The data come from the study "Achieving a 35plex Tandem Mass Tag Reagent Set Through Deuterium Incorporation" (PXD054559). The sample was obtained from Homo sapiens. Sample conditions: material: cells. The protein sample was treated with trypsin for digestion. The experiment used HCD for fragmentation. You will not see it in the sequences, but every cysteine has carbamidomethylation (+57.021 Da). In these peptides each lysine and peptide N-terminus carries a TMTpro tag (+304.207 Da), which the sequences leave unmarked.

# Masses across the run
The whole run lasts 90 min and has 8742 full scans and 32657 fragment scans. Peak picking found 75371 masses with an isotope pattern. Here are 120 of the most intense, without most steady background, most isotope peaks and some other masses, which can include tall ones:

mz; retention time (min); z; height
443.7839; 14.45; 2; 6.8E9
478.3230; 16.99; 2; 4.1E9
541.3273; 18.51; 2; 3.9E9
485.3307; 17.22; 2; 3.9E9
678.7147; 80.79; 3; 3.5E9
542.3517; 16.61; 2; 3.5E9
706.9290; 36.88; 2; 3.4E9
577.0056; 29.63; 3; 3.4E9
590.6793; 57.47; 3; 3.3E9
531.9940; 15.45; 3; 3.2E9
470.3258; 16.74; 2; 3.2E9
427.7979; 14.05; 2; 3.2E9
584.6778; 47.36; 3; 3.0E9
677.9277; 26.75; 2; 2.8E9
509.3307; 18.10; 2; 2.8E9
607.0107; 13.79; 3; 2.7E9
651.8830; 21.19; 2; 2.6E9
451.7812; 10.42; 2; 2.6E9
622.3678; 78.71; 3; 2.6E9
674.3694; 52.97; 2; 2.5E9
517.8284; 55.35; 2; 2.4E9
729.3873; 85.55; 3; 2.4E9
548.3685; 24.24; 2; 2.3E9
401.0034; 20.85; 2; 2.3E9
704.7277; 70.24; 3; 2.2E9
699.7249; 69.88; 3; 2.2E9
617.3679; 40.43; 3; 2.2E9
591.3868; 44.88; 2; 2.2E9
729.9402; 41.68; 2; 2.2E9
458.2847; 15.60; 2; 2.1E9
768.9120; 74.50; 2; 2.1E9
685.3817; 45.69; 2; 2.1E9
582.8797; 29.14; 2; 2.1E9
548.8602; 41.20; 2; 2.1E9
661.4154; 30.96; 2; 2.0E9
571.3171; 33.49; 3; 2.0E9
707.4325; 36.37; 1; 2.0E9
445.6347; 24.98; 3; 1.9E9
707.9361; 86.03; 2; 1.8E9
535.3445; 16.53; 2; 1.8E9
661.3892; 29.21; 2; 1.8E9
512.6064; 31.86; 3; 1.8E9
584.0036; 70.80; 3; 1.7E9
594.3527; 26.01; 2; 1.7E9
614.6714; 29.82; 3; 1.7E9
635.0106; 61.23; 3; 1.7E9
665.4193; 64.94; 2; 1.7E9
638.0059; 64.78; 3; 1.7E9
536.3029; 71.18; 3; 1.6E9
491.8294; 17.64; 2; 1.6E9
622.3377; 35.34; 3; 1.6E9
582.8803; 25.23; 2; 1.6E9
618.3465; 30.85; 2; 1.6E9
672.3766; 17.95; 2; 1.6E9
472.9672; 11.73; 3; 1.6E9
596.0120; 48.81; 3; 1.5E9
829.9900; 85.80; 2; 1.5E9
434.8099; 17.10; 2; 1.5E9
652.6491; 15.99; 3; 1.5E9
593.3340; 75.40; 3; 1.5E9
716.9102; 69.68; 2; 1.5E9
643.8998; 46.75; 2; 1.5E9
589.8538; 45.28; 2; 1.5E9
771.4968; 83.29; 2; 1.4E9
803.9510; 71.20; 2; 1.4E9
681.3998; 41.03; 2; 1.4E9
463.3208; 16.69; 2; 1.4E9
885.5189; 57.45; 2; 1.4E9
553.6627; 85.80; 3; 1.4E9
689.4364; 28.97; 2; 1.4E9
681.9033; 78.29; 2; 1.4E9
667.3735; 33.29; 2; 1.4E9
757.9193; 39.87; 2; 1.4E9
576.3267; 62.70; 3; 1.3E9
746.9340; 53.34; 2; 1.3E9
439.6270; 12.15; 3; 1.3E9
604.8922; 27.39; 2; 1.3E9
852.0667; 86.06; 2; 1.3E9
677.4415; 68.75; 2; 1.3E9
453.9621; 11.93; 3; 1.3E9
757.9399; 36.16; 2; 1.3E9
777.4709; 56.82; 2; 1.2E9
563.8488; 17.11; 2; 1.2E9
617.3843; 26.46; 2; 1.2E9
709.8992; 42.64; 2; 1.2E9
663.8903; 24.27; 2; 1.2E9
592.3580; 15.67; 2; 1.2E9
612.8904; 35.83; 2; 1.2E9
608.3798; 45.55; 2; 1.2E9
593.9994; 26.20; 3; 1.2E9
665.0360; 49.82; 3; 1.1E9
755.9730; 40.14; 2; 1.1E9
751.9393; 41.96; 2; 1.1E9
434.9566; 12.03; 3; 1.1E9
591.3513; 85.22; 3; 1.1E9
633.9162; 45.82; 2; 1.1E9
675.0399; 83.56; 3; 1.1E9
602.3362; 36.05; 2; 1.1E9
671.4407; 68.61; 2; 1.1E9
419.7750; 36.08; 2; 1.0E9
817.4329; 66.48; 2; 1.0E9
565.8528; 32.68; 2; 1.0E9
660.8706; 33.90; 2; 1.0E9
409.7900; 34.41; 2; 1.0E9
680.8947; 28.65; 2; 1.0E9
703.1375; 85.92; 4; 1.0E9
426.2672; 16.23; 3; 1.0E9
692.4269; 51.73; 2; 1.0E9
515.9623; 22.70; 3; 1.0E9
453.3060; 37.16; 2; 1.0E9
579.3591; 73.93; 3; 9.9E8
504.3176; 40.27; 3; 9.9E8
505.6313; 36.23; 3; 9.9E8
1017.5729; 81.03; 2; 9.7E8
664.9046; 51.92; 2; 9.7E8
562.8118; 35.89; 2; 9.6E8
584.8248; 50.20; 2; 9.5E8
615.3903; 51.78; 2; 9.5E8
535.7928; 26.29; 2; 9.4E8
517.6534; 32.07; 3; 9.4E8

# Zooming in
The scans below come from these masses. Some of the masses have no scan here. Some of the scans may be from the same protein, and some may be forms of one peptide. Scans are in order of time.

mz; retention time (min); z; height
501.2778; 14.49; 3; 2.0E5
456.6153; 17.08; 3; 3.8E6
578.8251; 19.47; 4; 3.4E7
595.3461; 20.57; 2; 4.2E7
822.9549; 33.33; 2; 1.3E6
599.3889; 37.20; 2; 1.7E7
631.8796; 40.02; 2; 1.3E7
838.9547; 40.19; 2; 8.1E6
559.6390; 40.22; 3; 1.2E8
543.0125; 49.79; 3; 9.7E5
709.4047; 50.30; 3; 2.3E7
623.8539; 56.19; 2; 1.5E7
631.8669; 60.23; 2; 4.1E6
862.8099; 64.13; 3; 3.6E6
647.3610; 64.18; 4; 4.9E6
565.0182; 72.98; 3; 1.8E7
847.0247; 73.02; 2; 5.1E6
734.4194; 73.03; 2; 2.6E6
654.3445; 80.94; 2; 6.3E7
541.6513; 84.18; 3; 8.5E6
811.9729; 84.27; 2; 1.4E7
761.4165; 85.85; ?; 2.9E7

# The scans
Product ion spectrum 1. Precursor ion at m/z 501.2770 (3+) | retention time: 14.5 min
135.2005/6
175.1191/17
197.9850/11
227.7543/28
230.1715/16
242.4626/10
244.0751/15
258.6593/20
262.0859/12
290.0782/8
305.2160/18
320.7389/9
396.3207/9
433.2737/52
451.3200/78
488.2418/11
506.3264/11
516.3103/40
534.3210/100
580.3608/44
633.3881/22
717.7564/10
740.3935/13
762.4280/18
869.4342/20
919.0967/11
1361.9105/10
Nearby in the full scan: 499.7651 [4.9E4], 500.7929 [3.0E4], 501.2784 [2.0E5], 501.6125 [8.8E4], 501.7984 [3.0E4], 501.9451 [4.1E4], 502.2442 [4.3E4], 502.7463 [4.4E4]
Best match: QTVECEK
Certainty: secure, 99%
From: Leucine-rich repeat and calponin homology domain-containing protein 2 (LRCH2, Q5VUJ6)
Identified fragments:
internal EC-CO	262.0859
internal EC	290.0782
cleaved tag	305.2160
b1	433.2737
y1	451.3200
a2	506.3264
b2-H2O	516.3103
b2	534.3210
y2	580.3608
b3	633.3881
y3	740.3935
b4	762.4280
y4	869.4342

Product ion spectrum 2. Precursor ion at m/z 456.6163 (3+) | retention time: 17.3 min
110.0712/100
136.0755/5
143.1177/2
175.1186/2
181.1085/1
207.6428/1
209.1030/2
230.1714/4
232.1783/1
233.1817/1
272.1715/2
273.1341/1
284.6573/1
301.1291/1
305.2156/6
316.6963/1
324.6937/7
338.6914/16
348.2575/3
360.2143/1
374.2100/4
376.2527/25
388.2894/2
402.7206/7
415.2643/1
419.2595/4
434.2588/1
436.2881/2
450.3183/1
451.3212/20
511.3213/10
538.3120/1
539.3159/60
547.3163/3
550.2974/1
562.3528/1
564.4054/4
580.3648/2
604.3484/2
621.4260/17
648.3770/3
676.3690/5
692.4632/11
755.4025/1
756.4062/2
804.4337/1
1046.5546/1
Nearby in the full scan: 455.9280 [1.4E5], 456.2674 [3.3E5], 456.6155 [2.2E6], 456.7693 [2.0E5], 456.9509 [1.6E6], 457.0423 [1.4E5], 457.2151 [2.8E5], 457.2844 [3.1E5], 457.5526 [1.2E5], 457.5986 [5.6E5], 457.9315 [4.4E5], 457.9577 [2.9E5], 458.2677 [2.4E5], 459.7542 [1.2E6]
Best match: AYHAGLK
Certainty: secure, 99%
From: ATP-dependent DNA helicase Q5 (RECQL5, O94762)
Identified fragments:
immonium H	110.0712
immonium Y	136.0755
internal HA-CO	181.1085
internal HA	209.1030
internal YH-CO	273.1341
internal YH	301.1291
cleaved tag	305.2156
b3++	338.6914
a1	348.2575
b4++	374.2100
b1	376.2527
b5++	402.7206
y5++	415.2643
y1	451.3212
a2	511.3213
b2	539.3159
y2	564.4054
y3	621.4260
a3	648.3770
b3	676.3690
y4	692.4632
b5	804.4337

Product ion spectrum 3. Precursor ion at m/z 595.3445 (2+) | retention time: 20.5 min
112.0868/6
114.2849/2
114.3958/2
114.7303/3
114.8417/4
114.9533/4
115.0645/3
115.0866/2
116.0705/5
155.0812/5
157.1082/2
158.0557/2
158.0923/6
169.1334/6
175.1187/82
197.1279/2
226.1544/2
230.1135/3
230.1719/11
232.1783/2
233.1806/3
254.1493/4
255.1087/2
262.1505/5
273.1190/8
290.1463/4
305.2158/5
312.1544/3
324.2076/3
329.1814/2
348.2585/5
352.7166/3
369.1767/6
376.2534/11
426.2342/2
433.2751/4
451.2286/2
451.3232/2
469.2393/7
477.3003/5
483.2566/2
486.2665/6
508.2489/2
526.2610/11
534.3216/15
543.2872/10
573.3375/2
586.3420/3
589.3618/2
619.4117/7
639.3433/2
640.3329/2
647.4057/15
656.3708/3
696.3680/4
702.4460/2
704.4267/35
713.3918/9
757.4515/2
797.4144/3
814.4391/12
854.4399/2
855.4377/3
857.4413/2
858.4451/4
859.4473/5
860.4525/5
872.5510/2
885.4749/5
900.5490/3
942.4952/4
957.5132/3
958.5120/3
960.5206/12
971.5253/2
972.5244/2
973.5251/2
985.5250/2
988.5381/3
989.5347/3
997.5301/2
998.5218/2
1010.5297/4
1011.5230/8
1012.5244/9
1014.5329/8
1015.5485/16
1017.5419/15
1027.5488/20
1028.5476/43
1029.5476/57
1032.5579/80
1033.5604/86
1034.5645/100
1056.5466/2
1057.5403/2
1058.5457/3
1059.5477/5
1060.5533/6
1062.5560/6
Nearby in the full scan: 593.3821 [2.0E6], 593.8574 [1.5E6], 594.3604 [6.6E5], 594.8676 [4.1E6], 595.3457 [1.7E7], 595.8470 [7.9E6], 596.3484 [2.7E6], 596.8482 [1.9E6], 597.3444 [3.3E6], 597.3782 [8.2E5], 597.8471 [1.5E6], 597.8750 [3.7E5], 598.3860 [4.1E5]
Best match: ATGLGPVDR
Certainty: secure, 99%
From: Phosphoribosylformylglycinamidine synthase (PFAS, O15067)
Identified fragments:
immonium R-NH3	112.0868
y1-H2O	157.1082
y1-NH3	158.0923
y1	175.1187
internal GPV	254.1493
y2-NH3	273.1190
y2	290.1463
cleaved tag	305.2158
internal PVD	312.1544
internal TGLG	329.1814
a1	348.2585
internal GPVD	369.1767
b1	376.2534
y4-NH3	469.2393
b2	477.3003
y4	486.2665
y5-NH3	526.2610
b3	534.3216
y5	543.2872
precursor-H2O++	586.3420
a4	619.4117
y6-NH3	639.3433
b4	647.4057
y6	656.3708
y7-NH3	696.3680
b5	704.4267
y7	713.3918
y8-NH3	797.4144
y8	814.4391
a7	872.5510
b7	900.5490

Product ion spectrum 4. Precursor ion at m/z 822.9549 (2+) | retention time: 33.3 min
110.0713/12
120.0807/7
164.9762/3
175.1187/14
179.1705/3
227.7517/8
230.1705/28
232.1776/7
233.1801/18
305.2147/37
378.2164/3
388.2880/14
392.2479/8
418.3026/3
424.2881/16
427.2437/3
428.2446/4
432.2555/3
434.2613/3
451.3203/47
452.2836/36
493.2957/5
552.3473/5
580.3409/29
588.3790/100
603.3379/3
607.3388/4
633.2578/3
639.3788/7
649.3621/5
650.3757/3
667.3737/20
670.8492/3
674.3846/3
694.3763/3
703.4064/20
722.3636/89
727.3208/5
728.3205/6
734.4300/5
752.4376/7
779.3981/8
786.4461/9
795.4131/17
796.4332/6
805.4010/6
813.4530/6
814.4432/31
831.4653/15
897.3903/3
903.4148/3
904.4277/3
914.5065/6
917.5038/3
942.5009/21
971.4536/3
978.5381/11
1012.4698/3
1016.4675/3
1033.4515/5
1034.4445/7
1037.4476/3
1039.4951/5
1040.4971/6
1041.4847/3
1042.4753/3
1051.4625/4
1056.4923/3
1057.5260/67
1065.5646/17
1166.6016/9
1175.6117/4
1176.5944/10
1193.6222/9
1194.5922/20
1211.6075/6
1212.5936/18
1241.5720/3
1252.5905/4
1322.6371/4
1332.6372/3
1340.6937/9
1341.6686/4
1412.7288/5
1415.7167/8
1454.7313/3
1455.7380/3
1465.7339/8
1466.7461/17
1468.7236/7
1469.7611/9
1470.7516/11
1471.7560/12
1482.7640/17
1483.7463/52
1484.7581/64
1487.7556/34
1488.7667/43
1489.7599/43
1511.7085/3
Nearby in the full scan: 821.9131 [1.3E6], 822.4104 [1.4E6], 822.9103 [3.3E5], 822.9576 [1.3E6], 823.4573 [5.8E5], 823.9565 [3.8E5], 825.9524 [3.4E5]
Best match: FQSFQDHK
Certainty: secure, 99%
From: Protein FRG1 (FRG1, Q14331)
Identified fragments:
immonium H	110.0713
immonium F	120.0807
cleaved tag	305.2147
a1	424.2881
y1	451.3203
b1	452.2836
a2	552.3473
b2	580.3409
y2	588.3790
a3	639.3788
b3-H2O	649.3621
b3	667.3737
y3	703.4064
a4	786.4461
b4-H2O	796.4332
y4-H2O	813.4530
b4	814.4432
y4	831.4653
a5	914.5065
b5	942.5009
y5	978.5381
b6-NH3	1040.4971
b6	1057.5260
y6	1065.5646
y7-H2O	1175.6117
y7	1193.6222
b7	1194.5922

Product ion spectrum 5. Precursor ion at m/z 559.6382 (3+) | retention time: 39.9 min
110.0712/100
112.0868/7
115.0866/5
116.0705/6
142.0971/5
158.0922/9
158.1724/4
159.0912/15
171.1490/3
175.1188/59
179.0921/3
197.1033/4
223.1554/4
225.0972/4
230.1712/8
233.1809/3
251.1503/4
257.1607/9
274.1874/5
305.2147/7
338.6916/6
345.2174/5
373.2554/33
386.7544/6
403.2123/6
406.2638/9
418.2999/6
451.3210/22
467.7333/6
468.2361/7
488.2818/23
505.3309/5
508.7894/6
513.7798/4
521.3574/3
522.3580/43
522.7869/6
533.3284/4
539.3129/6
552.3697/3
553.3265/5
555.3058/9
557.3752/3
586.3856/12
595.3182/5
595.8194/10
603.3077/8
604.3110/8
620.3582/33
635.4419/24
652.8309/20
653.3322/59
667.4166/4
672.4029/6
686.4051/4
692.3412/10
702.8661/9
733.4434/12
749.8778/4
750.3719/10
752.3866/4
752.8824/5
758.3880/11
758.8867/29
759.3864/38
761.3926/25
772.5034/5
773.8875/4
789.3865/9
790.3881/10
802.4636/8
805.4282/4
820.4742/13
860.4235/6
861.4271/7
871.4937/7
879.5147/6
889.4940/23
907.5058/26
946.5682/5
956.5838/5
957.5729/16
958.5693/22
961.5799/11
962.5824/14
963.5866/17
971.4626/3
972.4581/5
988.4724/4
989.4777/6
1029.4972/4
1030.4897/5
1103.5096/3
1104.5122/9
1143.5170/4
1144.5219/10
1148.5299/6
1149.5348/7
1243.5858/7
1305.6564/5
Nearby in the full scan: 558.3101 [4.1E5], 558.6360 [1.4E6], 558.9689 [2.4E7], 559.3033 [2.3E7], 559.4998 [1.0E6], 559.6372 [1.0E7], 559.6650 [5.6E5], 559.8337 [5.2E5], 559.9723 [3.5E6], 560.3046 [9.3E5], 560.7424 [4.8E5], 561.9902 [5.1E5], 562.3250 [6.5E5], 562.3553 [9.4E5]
Best match: IRDQAWDDVVR
Certainty: secure, 99%
From: U3 small nucleolar ribonucleoprotein protein MPP10 (MPHOSPH10, O00566)
Identified fragments:
immonium R-NH3	112.0868
y1-NH3	158.0922
immonium W	159.0912
y1	175.1188
y2-NH3	257.1607
y2	274.1874
cleaved tag	305.2147
b3++	345.2174
y3	373.2554
b1	418.2999
y4	488.2818
b2-NH3	557.3752
b7++	595.3182
y5	603.3077
b8++	652.8309
b3-NH3	672.4029
y6	789.3865
y7	860.4235
b5-NH3	871.4937
y8-NH3	971.4626
y8	988.4724
y9	1103.5096

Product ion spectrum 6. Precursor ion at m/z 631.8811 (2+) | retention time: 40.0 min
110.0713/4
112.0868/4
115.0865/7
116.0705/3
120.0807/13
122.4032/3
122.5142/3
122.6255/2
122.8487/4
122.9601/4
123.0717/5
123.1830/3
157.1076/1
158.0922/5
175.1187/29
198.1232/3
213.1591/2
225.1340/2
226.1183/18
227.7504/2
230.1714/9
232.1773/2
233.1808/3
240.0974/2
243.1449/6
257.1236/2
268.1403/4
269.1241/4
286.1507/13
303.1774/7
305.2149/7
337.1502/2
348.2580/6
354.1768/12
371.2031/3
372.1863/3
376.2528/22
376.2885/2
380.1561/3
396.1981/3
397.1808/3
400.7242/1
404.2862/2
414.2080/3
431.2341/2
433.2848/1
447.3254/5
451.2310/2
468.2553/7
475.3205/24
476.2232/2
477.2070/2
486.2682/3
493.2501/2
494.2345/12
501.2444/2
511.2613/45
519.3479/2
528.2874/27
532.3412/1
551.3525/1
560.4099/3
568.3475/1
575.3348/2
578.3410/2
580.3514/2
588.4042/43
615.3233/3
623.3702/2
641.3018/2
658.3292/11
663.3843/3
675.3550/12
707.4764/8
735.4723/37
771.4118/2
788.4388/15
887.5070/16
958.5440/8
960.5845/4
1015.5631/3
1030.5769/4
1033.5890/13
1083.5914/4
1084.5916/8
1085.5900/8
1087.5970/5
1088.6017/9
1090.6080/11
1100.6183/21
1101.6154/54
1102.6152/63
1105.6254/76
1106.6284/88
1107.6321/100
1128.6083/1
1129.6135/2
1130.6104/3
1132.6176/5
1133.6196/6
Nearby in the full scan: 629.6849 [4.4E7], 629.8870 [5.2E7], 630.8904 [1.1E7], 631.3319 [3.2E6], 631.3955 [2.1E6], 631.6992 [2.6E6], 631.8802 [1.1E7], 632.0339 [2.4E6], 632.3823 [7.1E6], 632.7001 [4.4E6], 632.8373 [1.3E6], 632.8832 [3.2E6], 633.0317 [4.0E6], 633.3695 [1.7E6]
Best match: AVLFPQQR
Certainty: secure, 99%
From: Helicase SRCAP (SRCAP, Q6ZRS2)
Identified fragments:
immonium R-NH3	112.0868
immonium F	120.0807
y1-H2O	157.1076
y1-NH3	158.0922
y1	175.1187
y2-NH3	286.1507
y2	303.1774
cleaved tag	305.2149
a1	348.2580
internal PQQ	354.1768
b1	376.2528
y3-NH3	414.2080
y3	431.2341
a2	447.3254
b2	475.3205
internal LFPQ	486.2682
internal FPQQ	501.2444
y4-NH3	511.2613
y4	528.2874
a3	560.4099
b3	588.4042
precursor-NH3++	623.3702
y5-NH3	658.3292
y5	675.3550
a4	707.4764
b4	735.4723
y6-NH3	771.4118
y6	788.4388
y7	887.5070
b6	960.5845

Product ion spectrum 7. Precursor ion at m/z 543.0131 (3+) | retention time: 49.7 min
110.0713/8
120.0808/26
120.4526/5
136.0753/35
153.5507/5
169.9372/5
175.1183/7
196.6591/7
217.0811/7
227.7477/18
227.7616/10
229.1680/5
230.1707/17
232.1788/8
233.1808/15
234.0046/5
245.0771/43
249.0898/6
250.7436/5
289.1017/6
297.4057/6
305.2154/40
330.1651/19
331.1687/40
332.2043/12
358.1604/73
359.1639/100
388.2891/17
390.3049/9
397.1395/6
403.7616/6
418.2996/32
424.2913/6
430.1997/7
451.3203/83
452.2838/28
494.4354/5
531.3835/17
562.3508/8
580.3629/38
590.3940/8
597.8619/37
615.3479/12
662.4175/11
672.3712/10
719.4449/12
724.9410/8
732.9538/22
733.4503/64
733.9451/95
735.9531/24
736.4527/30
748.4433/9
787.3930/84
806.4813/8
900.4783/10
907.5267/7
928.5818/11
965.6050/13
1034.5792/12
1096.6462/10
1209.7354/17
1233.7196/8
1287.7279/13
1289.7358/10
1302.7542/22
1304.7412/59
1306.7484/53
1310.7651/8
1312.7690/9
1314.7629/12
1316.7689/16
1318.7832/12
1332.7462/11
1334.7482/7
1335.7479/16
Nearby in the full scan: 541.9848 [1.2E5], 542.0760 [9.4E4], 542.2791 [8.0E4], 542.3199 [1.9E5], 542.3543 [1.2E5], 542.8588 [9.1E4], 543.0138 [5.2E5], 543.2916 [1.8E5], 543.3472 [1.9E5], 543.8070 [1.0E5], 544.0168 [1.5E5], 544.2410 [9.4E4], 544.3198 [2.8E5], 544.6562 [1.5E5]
Best match: ILMGSTLRK
Certainty: probable, 90%
From: cAMP-dependent protein kinase type I-alpha regulatory subunit (PRKAR1A, P10644) (or a close relative)
Identified fragments:
cleaved tag	305.2154
a1	390.3049
b1	418.2996
y1	451.3203
b2	531.3835
y2-NH3	590.3940
b3	662.4175
b4	719.4449
b5	806.4813
b6	907.5267
y6	965.6050
y7	1096.6462
y8	1209.7354

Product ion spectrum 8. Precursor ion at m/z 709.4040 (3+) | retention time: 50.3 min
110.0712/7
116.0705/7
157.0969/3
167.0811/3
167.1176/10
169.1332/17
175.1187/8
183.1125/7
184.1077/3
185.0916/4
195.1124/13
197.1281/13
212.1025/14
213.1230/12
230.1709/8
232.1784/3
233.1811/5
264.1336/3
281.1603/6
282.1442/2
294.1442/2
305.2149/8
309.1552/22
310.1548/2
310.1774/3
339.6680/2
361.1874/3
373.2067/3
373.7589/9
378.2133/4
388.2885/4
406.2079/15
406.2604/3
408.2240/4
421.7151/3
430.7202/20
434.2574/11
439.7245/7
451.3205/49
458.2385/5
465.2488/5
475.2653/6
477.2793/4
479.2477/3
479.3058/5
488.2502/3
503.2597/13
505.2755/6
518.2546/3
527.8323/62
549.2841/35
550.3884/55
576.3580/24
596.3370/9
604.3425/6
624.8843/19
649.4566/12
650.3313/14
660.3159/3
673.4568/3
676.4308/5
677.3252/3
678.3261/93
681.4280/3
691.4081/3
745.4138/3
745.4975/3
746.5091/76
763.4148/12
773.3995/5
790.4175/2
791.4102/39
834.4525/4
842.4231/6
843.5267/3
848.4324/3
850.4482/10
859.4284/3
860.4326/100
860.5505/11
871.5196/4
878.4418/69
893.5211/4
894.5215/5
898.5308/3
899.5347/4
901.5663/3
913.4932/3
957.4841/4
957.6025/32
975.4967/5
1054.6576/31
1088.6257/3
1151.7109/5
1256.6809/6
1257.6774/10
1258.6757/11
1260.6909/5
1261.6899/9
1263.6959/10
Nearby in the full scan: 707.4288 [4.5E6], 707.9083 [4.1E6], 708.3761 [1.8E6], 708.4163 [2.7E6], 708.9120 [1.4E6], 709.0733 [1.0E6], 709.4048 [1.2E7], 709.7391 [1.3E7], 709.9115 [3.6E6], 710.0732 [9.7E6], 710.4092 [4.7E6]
Best match: EDEISPPPPNPVVK
Certainty: secure, 99%
From: cAMP-dependent protein kinase type I-alpha regulatory subunit (PRKAR1A, P10644)
Identified fragments:
internal SP-CO	157.0969
internal SP-H2O	167.0811
internal PP-CO	167.1176
internal PV-CO	169.1332
internal PN-CO	184.1077
internal SP	185.0916
internal PP	195.1124
internal PV	197.1281
internal PN	212.1025
internal SPP-H2O	264.1336
internal SPP	282.1442
cleaved tag	305.2149
internal PPN	309.1552
y4++	373.7589
internal PPPN	406.2079
a1	406.2604
internal PNPV	408.2240
b1	434.2574
y1	451.3205
y6++	479.3058
internal PPPPN	503.2597
internal PPNPV	505.2755
y7++	527.8323
b2	549.2841
y2	550.3884
y8++	576.3580
internal PPNPVV	604.3425
y9++	624.8843
y3	649.4566
a3	650.3313
b3-H2O	660.3159
b3	678.3261
y4	746.5091
a4	763.4148
b4-H2O	773.3995
b4	791.4102
y5-NH3	843.5267
a5	850.4482
b5-H2O	860.4326
y5	860.5505
b5	878.4418
b6-H2O	957.4841
y6	957.6025
b6	975.4967
y7	1054.6576
y8	1151.7109

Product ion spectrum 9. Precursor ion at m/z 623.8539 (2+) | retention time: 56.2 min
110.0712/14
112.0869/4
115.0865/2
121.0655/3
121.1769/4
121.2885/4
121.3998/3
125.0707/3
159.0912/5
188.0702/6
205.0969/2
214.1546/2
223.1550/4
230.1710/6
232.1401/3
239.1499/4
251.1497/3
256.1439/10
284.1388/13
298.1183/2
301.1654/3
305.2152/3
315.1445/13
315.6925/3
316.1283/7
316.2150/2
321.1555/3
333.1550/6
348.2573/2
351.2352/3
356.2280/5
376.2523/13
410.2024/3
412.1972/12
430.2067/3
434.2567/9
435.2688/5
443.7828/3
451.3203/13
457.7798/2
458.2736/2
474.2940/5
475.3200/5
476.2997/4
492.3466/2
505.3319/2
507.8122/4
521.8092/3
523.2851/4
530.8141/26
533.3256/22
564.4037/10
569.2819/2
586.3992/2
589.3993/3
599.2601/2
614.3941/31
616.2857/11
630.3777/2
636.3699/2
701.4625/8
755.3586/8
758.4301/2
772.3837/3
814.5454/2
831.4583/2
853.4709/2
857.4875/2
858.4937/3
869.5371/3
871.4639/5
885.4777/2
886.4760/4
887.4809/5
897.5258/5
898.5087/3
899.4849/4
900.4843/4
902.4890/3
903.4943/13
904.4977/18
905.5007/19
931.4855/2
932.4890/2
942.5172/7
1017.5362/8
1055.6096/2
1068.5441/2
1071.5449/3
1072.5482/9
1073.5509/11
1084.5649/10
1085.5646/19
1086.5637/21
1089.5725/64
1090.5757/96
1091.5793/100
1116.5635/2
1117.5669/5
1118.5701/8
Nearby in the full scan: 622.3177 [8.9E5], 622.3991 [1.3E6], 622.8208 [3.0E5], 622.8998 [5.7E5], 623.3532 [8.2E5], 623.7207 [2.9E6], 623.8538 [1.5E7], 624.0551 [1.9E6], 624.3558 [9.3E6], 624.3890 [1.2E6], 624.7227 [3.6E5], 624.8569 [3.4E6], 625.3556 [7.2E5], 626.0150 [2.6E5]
Best match: AVRPWQW
Certainty: uncertain, 55%
From: Phosphoribosylformylglycinamidine synthase (PFAS, O15067), if the peptide is right
Identified fragments:
immonium R-NH3	112.0869
immonium W	159.0912
y1	205.0969
cleaved tag	305.2152
y2-H2O	315.1445
y2-NH3	316.1283
y2	333.1550
a1	348.2573
b4-NH3++	356.2280
b1	376.2523
b5++	457.7798
b2	475.3200
b6++	521.8092
y4-NH3	599.2601
b3-NH3	614.3941
y4	616.2857
y5-NH3	755.3586
y5	772.3837
y6	871.4639
b5-NH3	897.5258

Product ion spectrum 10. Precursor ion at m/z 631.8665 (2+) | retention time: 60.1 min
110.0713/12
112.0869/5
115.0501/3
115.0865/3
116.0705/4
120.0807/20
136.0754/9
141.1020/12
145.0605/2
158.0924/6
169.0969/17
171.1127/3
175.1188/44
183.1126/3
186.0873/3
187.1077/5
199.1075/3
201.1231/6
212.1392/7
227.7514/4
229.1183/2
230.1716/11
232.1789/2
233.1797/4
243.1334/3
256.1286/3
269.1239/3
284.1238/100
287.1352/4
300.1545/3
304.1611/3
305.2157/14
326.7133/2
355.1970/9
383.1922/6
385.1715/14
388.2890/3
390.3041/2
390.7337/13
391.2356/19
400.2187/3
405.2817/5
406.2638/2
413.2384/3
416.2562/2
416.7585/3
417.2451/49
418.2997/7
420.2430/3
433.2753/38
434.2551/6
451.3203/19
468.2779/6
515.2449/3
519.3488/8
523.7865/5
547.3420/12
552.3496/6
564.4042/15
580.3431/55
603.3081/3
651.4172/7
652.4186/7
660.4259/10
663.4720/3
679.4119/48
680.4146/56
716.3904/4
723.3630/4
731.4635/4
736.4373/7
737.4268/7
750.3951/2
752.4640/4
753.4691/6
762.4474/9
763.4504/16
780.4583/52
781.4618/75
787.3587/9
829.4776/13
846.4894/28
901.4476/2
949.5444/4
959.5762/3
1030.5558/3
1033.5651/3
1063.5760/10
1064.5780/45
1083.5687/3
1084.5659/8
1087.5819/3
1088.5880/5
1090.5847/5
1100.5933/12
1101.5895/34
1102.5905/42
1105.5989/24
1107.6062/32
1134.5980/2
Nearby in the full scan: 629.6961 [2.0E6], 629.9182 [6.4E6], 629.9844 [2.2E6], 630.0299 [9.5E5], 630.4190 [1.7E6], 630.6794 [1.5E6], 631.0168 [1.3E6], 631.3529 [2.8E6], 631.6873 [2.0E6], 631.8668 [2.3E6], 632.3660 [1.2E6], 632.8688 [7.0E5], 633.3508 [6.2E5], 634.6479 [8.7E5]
Best match: ELLADLER
Certainty: secure, 99%
From: ATP-dependent DNA helicase Q5 (RECQL5, O94762)
Identified fragments:
immonium R-NH3	112.0869
y1-NH3	158.0924
y1	175.1188
y2-NH3	287.1352
y2	304.1611
cleaved tag	305.2157
y3-NH3	400.2187
a1	406.2638
y3	417.2451
b1	434.2551
y4-NH3	515.2449
a2	519.3488
b2	547.3420
y5	603.3081
b3	660.4259
y6	716.3904
b4	731.4635
y7	829.4776
b5	846.4894
b6	959.5762

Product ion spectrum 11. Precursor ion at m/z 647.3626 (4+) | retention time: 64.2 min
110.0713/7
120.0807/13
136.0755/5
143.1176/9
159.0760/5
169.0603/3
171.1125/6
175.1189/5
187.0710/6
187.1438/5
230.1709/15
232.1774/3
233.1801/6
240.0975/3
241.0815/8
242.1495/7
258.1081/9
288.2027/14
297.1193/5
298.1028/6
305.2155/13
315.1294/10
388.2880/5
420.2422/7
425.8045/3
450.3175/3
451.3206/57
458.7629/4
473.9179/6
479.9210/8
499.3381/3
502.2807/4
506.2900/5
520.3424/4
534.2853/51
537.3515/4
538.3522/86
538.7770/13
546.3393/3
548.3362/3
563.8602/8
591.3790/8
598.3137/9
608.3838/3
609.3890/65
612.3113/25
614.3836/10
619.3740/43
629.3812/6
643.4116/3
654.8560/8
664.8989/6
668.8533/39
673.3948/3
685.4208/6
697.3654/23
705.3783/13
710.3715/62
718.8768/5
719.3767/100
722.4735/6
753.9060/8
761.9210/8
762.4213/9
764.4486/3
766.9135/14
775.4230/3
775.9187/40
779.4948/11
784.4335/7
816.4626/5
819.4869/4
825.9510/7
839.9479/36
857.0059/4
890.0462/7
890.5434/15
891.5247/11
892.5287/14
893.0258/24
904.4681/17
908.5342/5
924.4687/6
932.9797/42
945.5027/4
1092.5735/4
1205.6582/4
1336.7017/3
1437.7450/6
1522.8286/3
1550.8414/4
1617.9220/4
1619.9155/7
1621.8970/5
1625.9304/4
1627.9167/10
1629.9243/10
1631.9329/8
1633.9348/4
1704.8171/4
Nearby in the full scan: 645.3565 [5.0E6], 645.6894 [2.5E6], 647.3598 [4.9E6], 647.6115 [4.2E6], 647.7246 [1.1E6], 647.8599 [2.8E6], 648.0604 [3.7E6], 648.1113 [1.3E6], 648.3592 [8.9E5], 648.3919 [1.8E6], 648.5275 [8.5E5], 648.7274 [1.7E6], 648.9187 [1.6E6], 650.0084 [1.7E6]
Best match: ATGRPECFLTIQEGLASK
Certainty: secure, 99%
From: U3 small nucleolar ribonucleoprotein protein MPP10 (MPHOSPH10, O00566)
Identified fragments:
immonium F	120.0807
internal GL-CO	143.1176
internal TG	159.0760
internal EG-H2O	169.0603
internal GL	171.1125
internal EG	187.0710
internal QE-H2O	240.0975
internal IQ	242.1495
internal QE	258.1081
internal QEG-H2O	297.1193
cleaved tag	305.2155
internal QEG	315.1294
y1	451.3206
b6++	458.7629
y2-H2O	520.3424
y2	538.3522
b7++	538.7770
y3-H2O	591.3790
y3	609.3890
b8++	612.3113
b9++	668.8533
b4-NH3	673.3948
b10-H2O++	710.3715
b10++	719.3767
y4	722.4735
b11-H2O++	766.9135
b11++	775.9187
y5	779.4948
b12++	839.9479
b13++	904.4681
y6	908.5342
b14-NH3++	924.4687
b14++	932.9797
b9	1336.7017
b10	1437.7450
a11	1522.8286
b11	1550.8414

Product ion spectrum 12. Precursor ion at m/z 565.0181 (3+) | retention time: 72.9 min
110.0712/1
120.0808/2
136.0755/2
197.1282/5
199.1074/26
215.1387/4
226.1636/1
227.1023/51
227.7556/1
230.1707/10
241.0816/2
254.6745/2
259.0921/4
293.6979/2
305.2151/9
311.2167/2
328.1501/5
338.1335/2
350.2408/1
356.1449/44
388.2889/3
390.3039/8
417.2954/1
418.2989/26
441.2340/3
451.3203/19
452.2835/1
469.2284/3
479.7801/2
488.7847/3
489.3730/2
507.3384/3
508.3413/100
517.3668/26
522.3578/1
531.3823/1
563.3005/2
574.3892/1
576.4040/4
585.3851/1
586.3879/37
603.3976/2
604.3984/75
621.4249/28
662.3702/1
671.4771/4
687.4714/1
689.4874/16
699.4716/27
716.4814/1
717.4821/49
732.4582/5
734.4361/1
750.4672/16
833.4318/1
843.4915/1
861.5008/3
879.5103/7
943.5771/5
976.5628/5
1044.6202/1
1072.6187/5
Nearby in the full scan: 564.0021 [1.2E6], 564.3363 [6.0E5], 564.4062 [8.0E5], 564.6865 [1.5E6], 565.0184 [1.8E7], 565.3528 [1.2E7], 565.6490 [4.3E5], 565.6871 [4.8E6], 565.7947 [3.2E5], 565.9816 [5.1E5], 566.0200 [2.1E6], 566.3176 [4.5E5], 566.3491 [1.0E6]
Best match: LVSIPEEIGK
Certainty: secure, 99%
From: Leucine-rich repeat and calponin homology domain-containing protein 2 (LRCH2, Q5VUJ6)
Identified fragments:
internal PE-CO	199.1074
y1++	226.1636
internal PE	227.1023
internal EE-H2O	241.0816
y2++	254.6745
internal EE	259.0921
cleaved tag	305.2151
y3++	311.2167
internal PEE-H2O	338.1335
internal PEE	356.1449
a1	390.3039
b1	418.2989
y1	451.3203
internal IPEE	469.2284
y6-H2O++	479.7801
y6++	488.7847
a2	489.3730
y2	508.3413
b2	517.3668
a3	576.4040
b3-H2O	586.3879
b3	604.3984
y3	621.4249
a4	689.4874
b4-H2O	699.4716
b4	717.4821
y4-H2O	732.4582
y4	750.4672
y5-H2O	861.5008
y5	879.5103
b6	943.5771
y6	976.5628
a7	1044.6202
b7	1072.6187

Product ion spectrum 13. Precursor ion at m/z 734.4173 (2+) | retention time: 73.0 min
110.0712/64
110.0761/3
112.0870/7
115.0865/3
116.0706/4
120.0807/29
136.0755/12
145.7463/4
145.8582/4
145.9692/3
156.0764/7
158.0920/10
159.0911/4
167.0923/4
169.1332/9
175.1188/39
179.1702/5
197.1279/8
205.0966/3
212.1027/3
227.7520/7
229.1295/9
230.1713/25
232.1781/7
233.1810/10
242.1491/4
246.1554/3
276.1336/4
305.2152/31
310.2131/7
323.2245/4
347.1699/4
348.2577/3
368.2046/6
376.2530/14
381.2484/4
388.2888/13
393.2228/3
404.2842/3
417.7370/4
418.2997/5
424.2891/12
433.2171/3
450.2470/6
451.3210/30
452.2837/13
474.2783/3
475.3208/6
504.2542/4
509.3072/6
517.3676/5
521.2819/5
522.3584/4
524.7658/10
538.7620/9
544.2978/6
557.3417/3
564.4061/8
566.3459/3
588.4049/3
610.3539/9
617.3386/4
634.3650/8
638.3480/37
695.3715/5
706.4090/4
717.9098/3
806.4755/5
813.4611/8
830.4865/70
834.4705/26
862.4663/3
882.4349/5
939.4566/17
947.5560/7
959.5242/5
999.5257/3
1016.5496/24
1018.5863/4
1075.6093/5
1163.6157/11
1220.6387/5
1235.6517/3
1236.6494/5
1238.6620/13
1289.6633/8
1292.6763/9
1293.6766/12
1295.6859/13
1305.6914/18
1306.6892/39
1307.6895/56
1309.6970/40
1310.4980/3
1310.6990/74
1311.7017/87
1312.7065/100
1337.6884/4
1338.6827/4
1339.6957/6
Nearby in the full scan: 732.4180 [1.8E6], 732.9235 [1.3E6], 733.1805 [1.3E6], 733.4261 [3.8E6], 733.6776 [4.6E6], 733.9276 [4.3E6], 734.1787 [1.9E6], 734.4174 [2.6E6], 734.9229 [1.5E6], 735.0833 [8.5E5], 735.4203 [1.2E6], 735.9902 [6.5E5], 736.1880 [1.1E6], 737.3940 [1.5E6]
Best match: FGEPVLAGFAR
Certainty: secure, 99%
From: Phosphoribosylformylglycinamidine synthase (PFAS, O15067)
Identified fragments:
immonium R-NH3	112.0870
immonium F	120.0807
y1-NH3	158.0920
y1	175.1188
y2-NH3	229.1295
internal LAG	242.1491
y2	246.1554
internal AGF	276.1336
cleaved tag	305.2152
internal PVL	310.2131
internal AGFA	347.1699
internal PVLA	381.2484
y3	393.2228
a1	424.2891
y4-NH3	433.2171
y4	450.2470
b1	452.2837
y5-NH3	504.2542
b2	509.3072
y5	521.2819
a3	610.3539
y6-NH3	617.3386
y6	634.3650
b3	638.3480
a5	806.4755
y8-NH3	813.4611
y8	830.4865
b5	834.4705
b6	947.5560
y9	959.5242
y10-NH3	999.5257
y10	1016.5496
b7	1018.5863
b8	1075.6093

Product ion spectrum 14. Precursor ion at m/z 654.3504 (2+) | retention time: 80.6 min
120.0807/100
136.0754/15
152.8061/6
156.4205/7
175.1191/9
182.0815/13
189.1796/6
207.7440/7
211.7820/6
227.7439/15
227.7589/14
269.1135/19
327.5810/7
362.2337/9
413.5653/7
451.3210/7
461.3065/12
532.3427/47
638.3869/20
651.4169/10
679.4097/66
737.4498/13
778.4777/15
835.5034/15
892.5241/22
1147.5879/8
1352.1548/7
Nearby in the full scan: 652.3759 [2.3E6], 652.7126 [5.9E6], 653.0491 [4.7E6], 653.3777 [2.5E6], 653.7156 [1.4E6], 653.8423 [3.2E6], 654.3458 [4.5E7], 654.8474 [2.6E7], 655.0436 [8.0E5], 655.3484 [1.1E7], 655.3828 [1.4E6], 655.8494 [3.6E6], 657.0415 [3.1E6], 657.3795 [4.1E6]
Best match: GVAFVGGFSY
Certainty: secure, 99%
From: Phosphoribosylformylglycinamidine synthase (PFAS, O15067)
Identified fragments:
immonium F	120.0807
immonium Y	136.0754
y1	182.0815
y2	269.1135
b1	362.2337
b2	461.3065
b3	532.3427
a4	651.4169
b4	679.4097
b5	778.4777
b6	835.5034
b7	892.5241

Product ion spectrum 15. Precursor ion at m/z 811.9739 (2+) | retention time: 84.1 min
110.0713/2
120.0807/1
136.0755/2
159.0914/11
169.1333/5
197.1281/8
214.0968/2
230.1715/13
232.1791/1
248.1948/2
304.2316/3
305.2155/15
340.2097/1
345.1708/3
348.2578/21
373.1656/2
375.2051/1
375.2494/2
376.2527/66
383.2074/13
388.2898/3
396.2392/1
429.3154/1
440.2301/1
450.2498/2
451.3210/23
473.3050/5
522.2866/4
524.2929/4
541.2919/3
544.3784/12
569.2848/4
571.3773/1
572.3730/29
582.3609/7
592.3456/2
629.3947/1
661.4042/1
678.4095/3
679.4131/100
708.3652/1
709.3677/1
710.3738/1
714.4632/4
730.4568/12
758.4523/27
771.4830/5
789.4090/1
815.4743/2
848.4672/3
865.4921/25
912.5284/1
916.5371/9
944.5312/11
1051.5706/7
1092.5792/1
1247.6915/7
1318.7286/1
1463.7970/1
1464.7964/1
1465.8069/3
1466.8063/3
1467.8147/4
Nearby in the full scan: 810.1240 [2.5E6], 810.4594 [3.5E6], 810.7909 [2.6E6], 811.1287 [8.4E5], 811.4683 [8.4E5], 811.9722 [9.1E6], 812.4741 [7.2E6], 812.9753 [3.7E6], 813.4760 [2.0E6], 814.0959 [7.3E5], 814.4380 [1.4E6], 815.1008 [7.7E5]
Best match: APVWWPMK
Certainty: secure, 99%
From: Four and a half LIM domains protein 1 (FHL1, Q13642)
Identified fragments:
immonium W	159.0914
internal PV-CO	169.1333
internal PV	197.1281
cleaved tag	305.2155
internal WW-CO	345.1708
a1	348.2578
internal WW	373.1656
b1	376.2527
internal PVW	383.2074
y1	451.3210
b2	473.3050
a3	544.3784
internal PVWW	569.2848
b3	572.3730
y2	582.3609
y3-H2O	661.4042
y3	679.4131
a4	730.4568
b4	758.4523
y4-NH3	848.4672
y4	865.4921
a5	916.5371
b5	944.5312
y5	1051.5706
y7	1247.6915

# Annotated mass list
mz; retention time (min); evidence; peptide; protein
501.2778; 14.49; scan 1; QTVECEK; LRCH2
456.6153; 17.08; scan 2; AYHAGLK; RECQL5
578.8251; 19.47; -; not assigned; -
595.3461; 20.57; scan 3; ATGLGPVDR; PFAS
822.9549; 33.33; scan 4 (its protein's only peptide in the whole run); FQSFQDHK; FRG1 (rests on one peptide)
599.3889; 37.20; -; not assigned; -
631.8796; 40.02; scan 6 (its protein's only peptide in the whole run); AVLFPQQR; SRCAP (rests on one peptide)
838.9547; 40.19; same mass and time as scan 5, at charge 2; IRDQAWDDVVR; MPHOSPH10
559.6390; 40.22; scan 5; IRDQAWDDVVR; MPHOSPH10
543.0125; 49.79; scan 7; ILMGSTLRK; PRKAR1A (or a close relative)
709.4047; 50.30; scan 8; EDEISPPPPNPVVK; PRKAR1A
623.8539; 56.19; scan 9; AVRPWQW (uncertain); PFAS, if the peptide is right
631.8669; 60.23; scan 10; ELLADLER; RECQL5
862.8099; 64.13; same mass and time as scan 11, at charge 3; ATGRPECFLTIQEGLASK; MPHOSPH10
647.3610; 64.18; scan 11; ATGRPECFLTIQEGLASK; MPHOSPH10
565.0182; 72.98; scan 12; LVSIPEEIGK; LRCH2
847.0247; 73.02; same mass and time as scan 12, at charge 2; LVSIPEEIGK; LRCH2
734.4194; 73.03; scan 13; FGEPVLAGFAR; PFAS
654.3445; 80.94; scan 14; GVAFVGGFSY; PFAS
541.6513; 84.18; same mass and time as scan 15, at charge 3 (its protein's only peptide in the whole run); APVWWPMK; FHL1 (rests on one peptide)
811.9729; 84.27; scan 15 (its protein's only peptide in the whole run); APVWWPMK; FHL1 (rests on one peptide)
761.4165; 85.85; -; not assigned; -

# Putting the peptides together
- Scans 1 and 12: 2 peptides of Leucine-rich repeat and calponin homology domain-containing protein 2 (LRCH2, Q5VUJ6). These scans cover residues 191-200 and 503-509 of its 765 residues.
- Scans 2 and 10: 2 peptides of ATP-dependent DNA helicase Q5 (RECQL5, O94762). These scans cover residues 111-118 and 288-294 of its 991 residues.
- Scans 3, 13 and 14: 3 peptides of Phosphoribosylformylglycinamidine synthase (PFAS, O15067). These scans cover residues 110-118, 396-406 and 1110-1119 of its 1338 residues. Scan 9 may belong here too.
- Scans 5 and 11: 2 peptides of U3 small nucleolar ribonucleoprotein protein MPP10 (MPHOSPH10, O00566). These scans cover residues 21-38 and 433-443 of its 681 residues.
- Scans 7 and 8: 2 peptides of cAMP-dependent protein kinase type I-alpha regulatory subunit (PRKAR1A, P10644). These scans cover residues 79-92 and 234-242 of its 381 residues. 1 of the peptides could also come from a close relative.